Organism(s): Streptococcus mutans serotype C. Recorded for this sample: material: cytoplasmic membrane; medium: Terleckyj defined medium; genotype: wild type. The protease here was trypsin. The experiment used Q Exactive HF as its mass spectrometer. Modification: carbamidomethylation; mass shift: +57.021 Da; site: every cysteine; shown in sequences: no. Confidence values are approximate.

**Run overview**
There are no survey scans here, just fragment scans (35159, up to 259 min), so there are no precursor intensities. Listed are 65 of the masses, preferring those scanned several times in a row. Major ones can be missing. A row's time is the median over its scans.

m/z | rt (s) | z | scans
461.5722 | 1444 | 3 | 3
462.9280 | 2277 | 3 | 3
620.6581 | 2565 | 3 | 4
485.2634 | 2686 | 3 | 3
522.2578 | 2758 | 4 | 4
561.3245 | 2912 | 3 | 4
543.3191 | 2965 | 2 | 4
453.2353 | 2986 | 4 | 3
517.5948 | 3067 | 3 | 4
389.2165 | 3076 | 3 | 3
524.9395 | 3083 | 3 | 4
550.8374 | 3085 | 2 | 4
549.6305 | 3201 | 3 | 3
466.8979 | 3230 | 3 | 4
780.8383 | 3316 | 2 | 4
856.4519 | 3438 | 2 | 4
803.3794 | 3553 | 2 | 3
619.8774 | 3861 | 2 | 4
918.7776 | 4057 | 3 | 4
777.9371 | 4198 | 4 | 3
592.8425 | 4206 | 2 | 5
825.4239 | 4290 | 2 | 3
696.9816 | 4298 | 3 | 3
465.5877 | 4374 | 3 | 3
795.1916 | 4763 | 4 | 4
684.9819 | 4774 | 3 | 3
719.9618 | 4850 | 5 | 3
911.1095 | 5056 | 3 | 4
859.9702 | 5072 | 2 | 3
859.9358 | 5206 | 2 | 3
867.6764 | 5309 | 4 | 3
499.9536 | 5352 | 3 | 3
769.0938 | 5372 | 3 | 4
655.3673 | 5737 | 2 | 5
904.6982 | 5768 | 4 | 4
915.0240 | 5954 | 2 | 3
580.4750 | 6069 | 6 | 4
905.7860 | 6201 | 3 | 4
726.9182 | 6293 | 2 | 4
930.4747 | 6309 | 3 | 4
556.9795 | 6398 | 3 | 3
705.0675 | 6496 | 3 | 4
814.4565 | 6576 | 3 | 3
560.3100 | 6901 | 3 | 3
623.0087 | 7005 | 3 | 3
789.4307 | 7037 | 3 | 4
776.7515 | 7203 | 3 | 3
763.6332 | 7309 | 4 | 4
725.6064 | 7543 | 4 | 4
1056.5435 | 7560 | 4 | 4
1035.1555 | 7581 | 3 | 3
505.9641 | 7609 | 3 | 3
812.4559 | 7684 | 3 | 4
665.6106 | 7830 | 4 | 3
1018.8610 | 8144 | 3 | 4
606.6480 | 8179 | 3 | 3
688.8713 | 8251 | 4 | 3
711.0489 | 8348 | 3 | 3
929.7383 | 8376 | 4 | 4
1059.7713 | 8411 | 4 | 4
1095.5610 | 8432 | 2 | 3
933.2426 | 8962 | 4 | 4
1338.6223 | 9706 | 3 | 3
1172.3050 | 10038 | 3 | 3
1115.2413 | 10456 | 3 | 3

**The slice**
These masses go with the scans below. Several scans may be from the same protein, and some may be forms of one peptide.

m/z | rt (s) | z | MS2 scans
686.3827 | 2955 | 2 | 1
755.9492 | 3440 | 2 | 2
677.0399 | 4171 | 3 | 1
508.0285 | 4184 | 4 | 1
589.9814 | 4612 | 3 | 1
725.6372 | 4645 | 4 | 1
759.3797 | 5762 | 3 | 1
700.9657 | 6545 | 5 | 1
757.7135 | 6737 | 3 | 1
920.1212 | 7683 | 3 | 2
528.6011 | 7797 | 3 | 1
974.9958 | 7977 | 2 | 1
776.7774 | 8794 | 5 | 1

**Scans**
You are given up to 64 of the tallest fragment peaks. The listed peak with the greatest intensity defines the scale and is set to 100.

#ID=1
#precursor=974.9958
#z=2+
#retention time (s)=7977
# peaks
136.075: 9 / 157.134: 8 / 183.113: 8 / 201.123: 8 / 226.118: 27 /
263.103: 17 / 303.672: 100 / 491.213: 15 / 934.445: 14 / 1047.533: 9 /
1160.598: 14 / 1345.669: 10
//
ID: FDLDIANLLTEDLQNSK
Conf.: 0.90
Assigned peaks:
ion	m/z
b_2	263.103
b_4	491.213
y_8	934.445
y_9	1047.533
y_10	1160.598

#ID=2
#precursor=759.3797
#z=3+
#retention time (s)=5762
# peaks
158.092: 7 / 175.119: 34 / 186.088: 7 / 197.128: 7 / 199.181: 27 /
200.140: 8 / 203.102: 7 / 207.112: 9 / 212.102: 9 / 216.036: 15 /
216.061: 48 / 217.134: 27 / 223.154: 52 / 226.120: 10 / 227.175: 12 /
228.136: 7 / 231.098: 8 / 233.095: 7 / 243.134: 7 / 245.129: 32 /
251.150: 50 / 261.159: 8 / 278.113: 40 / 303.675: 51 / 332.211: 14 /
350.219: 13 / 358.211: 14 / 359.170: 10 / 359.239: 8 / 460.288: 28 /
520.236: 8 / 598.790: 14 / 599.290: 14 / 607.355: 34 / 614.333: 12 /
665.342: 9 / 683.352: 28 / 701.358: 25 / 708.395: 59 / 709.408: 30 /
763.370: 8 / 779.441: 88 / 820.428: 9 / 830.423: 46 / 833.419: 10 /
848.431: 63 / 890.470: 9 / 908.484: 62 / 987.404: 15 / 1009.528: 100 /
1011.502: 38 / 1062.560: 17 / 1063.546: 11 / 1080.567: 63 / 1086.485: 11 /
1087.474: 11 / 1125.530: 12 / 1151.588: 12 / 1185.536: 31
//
ID: HIVYTSFYNAATEATFTLAR
Conf.: 0.99
Assigned peaks:
ion	m/z
y_1-NH3	158.092
y_1	175.119
internal-NA	186.088
internal-TE-CO	203.102
a_2	223.154
internal-TE	231.098
b_2	251.150
internal-YN	278.113
b_3-H2O	332.211
b_3	350.219
y_3	359.239
y_4	460.288
b_10++	598.790
b_10++ 13C	599.290
y_5	607.355
b_5	614.333
b_6-H2O	683.352
b_6	701.358
y_6	708.395
y_7	779.441
b_7-H2O	830.423
b_7	848.431
y_8-H2O	890.470
y_8	908.484
y_9	1009.528
b_8	1011.502
y_10-H2O	1062.560
y_10-NH3	1063.546
y_10	1080.567
b_9	1125.530
y_11	1151.588

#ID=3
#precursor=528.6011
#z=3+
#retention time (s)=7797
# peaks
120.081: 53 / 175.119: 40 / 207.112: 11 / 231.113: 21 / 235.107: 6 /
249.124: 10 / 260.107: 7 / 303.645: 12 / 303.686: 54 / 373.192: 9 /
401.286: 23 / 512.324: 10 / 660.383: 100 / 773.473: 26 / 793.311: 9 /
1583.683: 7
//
ID: EFSFDNALMQLIR
Conf.: 0.90
Assigned peaks:
ion	m/z
immonium F	120.081
y_1	175.119
internal-FS-CO	207.112
internal-FS	235.107
a_2	249.124
internal-MQ	260.107
internal-LMQ	373.192
y_3	401.286
y_4-NH3	512.324
y_5	660.383
y_6	773.473
b_7-H2O	793.311

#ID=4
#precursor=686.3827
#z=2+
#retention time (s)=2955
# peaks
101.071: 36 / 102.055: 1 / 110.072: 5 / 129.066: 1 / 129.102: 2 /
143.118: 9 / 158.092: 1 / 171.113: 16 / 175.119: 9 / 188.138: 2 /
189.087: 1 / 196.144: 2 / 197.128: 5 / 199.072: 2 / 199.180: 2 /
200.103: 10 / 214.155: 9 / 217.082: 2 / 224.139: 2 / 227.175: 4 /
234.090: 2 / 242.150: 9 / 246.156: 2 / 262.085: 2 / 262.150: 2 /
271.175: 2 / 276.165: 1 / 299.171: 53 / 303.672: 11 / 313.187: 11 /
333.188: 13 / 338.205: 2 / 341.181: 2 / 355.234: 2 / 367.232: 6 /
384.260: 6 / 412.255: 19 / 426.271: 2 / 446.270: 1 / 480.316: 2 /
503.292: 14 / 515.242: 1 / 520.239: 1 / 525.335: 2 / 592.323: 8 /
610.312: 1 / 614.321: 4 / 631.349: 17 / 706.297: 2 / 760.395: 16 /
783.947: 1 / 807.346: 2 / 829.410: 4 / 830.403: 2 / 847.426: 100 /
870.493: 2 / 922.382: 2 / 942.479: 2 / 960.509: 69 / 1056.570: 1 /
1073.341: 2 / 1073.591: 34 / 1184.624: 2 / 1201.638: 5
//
ID: VAQLISEQGISAR
Conf.: 0.99
Assigned peaks:
ion	m/z
immonium Q	101.071
immonium E	102.055
a_2	143.118
y_1-NH3	158.092
b_2	171.113
y_1	175.119
internal-SE-CO	189.087
internal-SE-H2O	199.072
internal-LI-CO	199.180
internal-AQ	200.103
internal-QL-CO	214.155
internal-SE	217.082
internal-LI	227.175
internal-QL	242.150
y_2	246.156
a_3	271.175
b_3	299.171
internal-AQL	313.187
y_3	333.188
internal-QLI	355.234
a_4	384.260
b_4	412.255
internal-AQLI	426.271
y_4	446.270
y_5	503.292
b_5	525.335
y_11-H2O++	592.323
y_6-NH3	614.321
y_6	631.349
y_7	760.395
y_8-H2O	829.410
y_8-NH3	830.403
y_8	847.426
y_9	960.509
y_10-NH3	1056.570
y_10	1073.591
y_11-NH3	1184.624
y_11	1201.638

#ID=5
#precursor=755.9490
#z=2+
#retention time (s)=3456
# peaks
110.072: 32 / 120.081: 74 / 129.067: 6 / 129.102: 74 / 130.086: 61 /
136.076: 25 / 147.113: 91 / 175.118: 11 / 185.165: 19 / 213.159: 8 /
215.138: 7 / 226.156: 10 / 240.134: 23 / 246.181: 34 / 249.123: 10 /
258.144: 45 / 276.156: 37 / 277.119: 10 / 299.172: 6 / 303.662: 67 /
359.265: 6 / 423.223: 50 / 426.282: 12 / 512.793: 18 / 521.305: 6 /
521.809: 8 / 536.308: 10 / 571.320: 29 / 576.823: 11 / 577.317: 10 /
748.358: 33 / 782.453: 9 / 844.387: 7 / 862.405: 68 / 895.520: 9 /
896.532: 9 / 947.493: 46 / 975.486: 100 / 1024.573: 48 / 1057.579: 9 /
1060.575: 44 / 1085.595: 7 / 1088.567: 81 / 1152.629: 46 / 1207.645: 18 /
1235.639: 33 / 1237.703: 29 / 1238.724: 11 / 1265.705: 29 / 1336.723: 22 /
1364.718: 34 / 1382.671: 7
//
ID: VLGRPATSLEQLVK
Conf.: 0.99
Assigned peaks:
ion	m/z
y_1-H2O	129.102
y_1-NH3	130.086
y_1	147.113
a_2	185.165
b_2	213.159
y_2	246.181
y_3	359.265
b_4	426.282
b_10++	512.793
b_11++	576.823
b_8	782.453
b_9	895.520
b_10	1024.573
b_11	1152.629
b_12	1265.705

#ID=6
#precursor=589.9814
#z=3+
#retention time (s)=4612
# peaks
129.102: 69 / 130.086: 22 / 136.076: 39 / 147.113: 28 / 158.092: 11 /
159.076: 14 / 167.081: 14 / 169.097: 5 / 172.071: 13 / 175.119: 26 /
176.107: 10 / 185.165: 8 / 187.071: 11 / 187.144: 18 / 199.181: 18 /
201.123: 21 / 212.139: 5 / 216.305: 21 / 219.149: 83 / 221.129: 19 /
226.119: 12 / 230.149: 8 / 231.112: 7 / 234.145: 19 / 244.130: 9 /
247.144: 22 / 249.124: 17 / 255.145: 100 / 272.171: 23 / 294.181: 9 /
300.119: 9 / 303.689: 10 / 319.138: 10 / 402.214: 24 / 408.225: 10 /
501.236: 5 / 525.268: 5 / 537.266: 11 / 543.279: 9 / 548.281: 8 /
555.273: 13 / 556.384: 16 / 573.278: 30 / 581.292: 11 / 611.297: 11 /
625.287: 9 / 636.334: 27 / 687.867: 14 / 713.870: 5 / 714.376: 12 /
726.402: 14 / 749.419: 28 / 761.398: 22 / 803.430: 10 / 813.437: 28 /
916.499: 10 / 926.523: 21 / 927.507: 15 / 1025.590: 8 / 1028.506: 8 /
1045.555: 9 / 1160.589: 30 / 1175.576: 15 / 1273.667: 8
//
ID: none found

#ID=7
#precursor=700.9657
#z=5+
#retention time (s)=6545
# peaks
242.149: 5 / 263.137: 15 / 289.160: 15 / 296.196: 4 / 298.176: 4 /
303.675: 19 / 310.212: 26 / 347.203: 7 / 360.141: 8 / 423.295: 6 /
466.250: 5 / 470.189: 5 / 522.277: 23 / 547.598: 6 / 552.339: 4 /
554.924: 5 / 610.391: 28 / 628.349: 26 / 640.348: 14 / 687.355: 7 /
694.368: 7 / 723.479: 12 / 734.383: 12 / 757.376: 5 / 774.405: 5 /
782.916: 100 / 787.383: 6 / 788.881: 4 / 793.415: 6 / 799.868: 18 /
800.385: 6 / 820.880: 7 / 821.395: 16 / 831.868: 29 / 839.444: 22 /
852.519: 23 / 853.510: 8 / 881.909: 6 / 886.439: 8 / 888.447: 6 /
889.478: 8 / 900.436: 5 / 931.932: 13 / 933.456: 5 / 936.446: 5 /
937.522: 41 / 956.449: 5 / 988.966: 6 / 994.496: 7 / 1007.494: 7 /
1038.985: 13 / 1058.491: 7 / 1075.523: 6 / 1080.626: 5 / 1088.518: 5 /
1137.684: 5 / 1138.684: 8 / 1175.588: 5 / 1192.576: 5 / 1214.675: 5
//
ID: unassigned

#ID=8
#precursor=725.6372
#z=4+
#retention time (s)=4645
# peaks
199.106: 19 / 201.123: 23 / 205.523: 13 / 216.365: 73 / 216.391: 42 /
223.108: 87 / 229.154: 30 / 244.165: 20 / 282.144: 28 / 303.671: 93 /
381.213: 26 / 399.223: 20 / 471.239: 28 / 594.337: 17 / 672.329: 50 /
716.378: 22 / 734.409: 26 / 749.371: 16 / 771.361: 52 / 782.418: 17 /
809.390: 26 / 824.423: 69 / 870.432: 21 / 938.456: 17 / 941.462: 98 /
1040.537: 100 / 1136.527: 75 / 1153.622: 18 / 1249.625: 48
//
ID: AVNDDKQVAVLVPTTVLAQQHYNTFK
Conf.: 0.90
Assigned peaks:
ion	m/z
internal-PT	199.106
internal-TV	201.123
internal-VPTT	399.223
b_9++	471.239
y_5	672.329
y_12-H2O++	716.378
b_7	771.361
y_6	809.390
y_14++	824.423
b_8	870.432
b_9	941.462
b_10	1040.537
y_9	1136.527
b_11	1153.622
y_10	1249.625

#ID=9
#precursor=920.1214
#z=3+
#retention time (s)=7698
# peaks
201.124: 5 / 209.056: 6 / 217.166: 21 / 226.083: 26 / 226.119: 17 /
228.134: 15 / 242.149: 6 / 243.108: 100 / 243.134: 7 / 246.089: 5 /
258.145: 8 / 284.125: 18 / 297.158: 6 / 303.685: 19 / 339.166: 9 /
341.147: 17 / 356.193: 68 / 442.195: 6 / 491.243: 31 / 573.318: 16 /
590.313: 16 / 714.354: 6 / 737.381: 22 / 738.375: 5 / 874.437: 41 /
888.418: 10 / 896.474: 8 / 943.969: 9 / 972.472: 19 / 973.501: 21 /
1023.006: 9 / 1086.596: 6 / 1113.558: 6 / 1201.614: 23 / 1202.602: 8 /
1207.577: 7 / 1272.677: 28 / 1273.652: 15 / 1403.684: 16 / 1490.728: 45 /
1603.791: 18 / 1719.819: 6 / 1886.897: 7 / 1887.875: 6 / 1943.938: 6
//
ID: NQLLNMTGPADLSMADIVHFVSEQK
Conf.: 0.99
Assigned peaks:
ion	m/z
internal-LS	201.124
b_2-NH3	226.083
internal-GPA	226.119
internal-LN	228.134
internal-QL	242.149
b_2	243.108
internal-NM	246.089
y_2-NH3	258.145
b_3-NH3	339.166
b_3	356.193
y_4	491.243
y_5	590.313
b_6	714.354
y_6	737.381
y_7	874.437
y_17++	943.969
y_18++	972.472
y_8	973.501
y_19++	1023.006
y_9	1086.596
y_10	1201.614
y_11	1272.677
y_12	1403.684
y_13	1490.728
y_14	1603.791
y_17	1886.897
y_18	1943.938

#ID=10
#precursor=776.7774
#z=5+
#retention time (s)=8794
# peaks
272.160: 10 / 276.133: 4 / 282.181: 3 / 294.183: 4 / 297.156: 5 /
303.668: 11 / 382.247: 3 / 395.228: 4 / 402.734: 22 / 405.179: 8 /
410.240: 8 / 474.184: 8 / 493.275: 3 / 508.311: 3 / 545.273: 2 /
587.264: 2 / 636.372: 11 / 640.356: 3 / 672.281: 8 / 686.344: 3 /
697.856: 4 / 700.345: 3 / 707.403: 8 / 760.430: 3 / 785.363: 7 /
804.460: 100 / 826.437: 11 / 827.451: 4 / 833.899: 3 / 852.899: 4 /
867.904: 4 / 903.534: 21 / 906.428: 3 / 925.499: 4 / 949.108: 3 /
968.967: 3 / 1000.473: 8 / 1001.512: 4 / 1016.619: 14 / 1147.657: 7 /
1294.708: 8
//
ID: unassigned

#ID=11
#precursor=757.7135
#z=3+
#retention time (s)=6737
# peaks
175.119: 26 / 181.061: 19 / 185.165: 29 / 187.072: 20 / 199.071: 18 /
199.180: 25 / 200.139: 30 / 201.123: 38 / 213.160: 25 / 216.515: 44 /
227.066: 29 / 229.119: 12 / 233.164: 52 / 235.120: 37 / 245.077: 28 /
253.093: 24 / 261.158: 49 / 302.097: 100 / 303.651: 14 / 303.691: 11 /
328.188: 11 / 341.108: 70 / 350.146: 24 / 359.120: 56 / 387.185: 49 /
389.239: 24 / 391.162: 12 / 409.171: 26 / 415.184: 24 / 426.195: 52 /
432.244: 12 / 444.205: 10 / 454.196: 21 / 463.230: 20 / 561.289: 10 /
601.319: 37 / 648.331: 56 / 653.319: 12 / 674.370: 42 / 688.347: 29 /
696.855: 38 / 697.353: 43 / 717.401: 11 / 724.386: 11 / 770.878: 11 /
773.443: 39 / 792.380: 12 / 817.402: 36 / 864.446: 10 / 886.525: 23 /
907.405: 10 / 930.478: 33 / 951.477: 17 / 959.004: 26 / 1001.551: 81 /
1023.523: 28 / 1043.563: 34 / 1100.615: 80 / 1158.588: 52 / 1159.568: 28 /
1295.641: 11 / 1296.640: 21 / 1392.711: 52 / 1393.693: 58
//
ID: EDNIFIFPHDLLESPDLEK
Conf.: 0.99
Assigned peaks:
ion	m/z
b_2-H2O	227.066
b_2	245.077
b_3-H2O	341.108
internal-PHD	350.146
b_3	359.120
y_3	389.239
b_4-H2O	454.196
internal-PHDL	463.230
y_5	601.319
y_11++	648.331
y_6	688.347
y_12++	696.855
y_12++ 13C	697.353
y_7	817.402
y_8	930.478
y_9	1043.563
y_10	1158.588
y_11	1295.641
y_12	1392.711

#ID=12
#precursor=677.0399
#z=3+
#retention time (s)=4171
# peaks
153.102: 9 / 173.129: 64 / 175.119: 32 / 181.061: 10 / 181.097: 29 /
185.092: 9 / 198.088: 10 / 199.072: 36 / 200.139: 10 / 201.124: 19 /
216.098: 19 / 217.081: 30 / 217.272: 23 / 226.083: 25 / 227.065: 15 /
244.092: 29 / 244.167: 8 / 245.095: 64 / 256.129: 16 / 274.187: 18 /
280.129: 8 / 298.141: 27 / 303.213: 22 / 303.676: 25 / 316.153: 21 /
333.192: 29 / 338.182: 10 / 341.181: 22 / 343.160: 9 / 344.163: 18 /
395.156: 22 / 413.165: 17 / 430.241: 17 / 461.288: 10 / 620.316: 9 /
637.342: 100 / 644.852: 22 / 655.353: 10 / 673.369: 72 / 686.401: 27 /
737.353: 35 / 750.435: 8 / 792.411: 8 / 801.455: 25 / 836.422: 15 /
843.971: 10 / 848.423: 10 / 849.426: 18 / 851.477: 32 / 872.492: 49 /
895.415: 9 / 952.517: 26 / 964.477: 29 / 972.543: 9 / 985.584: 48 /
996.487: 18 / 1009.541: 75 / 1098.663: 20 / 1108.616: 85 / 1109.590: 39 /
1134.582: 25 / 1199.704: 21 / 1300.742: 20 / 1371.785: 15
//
ID: QDVSEVATTILAKPDKWK
Conf.: 0.99
Assigned peaks:
ion	m/z
a_2	216.098
b_2-H2O	226.083
b_2-NH3	227.065
b_2	244.092
y_2	333.192
internal-KPD	341.181
b_3	343.160
b_4-NH3	413.165
y_3	461.288
y_5-H2O	655.353
y_5	673.369
y_12++	686.401
y_6	801.455
y_15++	843.971
y_7	872.492
y_8	985.584
y_9	1098.663
y_10	1199.704
y_11	1300.742
y_12	1371.785

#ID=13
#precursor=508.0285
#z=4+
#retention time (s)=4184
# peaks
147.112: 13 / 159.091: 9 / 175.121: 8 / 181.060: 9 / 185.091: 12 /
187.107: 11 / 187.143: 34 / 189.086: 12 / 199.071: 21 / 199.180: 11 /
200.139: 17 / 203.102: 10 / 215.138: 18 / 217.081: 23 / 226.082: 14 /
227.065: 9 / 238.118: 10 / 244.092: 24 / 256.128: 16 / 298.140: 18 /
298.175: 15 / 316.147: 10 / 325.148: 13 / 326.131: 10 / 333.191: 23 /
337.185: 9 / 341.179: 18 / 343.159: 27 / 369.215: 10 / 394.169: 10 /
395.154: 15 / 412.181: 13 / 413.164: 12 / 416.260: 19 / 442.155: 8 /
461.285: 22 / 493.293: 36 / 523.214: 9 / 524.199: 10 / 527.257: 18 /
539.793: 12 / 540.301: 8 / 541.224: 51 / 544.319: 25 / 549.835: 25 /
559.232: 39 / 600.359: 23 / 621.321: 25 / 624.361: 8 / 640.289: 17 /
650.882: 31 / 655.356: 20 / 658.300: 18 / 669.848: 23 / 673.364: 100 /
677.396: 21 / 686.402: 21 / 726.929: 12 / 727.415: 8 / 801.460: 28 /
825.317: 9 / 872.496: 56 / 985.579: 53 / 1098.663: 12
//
Same neutral mass as scan 12, at another charge and at about the same time. The peaks in common include that scan's y_2, y_3, y_5, y_6, y_7, y_8, y_9 and y_12++.
ID: QDVSEVATTILAKPDKWK
Conf.: 0.99
Assigned peaks:
ion	m/z
y_1	147.112
immonium W	159.091
internal-TT-H2O	185.091
internal-VS	187.107
internal-TI-CO	187.143
internal-SE-CO	189.086
internal-SE-H2O	199.071
internal-AK	200.139
internal-TT	203.102
internal-TI	215.138
internal-SE	217.081
b_2-H2O	226.082
b_2-NH3	227.065
b_2	244.092
internal-VSE-H2O	298.140
internal-VSE	316.147
b_3-H2O	325.148
b_3-NH3	326.131
y_2	333.191
y_5++	337.185
internal-KPD	341.179
b_3	343.159
b_4-H2O	412.181
b_4-NH3	413.164
y_3	461.285
y_8++	493.293
internal-PDKW	527.257
b_5-H2O	541.224
y_9++	549.835
b_5	559.232
y_10++	600.359
b_6-H2O	640.289
y_11++	650.882
y_5-H2O	655.356
b_6	658.300
y_5	673.364
y_12-H2O++	677.396
y_12++	686.402
y_13-H2O++	726.929
y_13-NH3++	727.415
y_6	801.460
y_7	872.496
y_8	985.579
y_9	1098.663

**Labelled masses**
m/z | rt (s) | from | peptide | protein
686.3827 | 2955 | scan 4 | VAQLISEQGISAR | NAD(P)-binding domain-containing protein (Q8DUU7)
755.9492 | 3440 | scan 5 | VLGRPATSLEQLVK | NAD(P)-binding domain-containing protein (Q8DUU7)
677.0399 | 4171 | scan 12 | QDVSEVATTILAKPDKWK | NAD(P)-binding domain-containing protein (Q8DUU7)
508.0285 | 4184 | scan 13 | QDVSEVATTILAKPDKWK | NAD(P)-binding domain-containing protein (Q8DUU7)
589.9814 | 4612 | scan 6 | unknown | -
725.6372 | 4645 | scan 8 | AVNDDKQVAVLVPTTVLAQQHYNTFK | mfd
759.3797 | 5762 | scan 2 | HIVYTSFYNAATEATFTLAR | NAD(P)-binding domain-containing protein (Q8DUU7)
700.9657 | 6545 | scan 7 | unknown | -
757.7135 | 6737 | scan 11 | EDNIFIFPHDLLESPDLEK | McrBC 5-methylcytosine restriction system component (Q8DT82)
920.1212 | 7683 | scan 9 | NQLLNMTGPADLSMADIVHFVSEQK | NAD(P)-binding domain-containing protein (Q8DUU7)
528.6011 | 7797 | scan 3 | EFSFDNALMQLIR | McrBC 5-methylcytosine restriction system component (Q8DT82)
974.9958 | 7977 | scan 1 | FDLDIANLLTEDLQNSK | mfd
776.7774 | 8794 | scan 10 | unknown | -

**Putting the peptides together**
- Scans 1 and 8: 2 peptides of Transcription-repair-coupling factor (mfd, A0AAX1K1B6). These scans cover residues 315-331 and 659-684 of its 1165 residues.
- Scans 2, 4, 5, 9, 12 and 13: 5 peptides of NAD(P)-binding domain-containing protein (SMU_796, Q8DUU7). These scans cover residues 15-27, 94-113, 166-208 and 261-274 of its 277 residues.
- Scans 3 and 11: 2 peptides of McrBC 5-methylcytosine restriction system component (SMU_1484c, Q8DT82). These scans cover residues 36-54 and 182-194 of its 439 residues.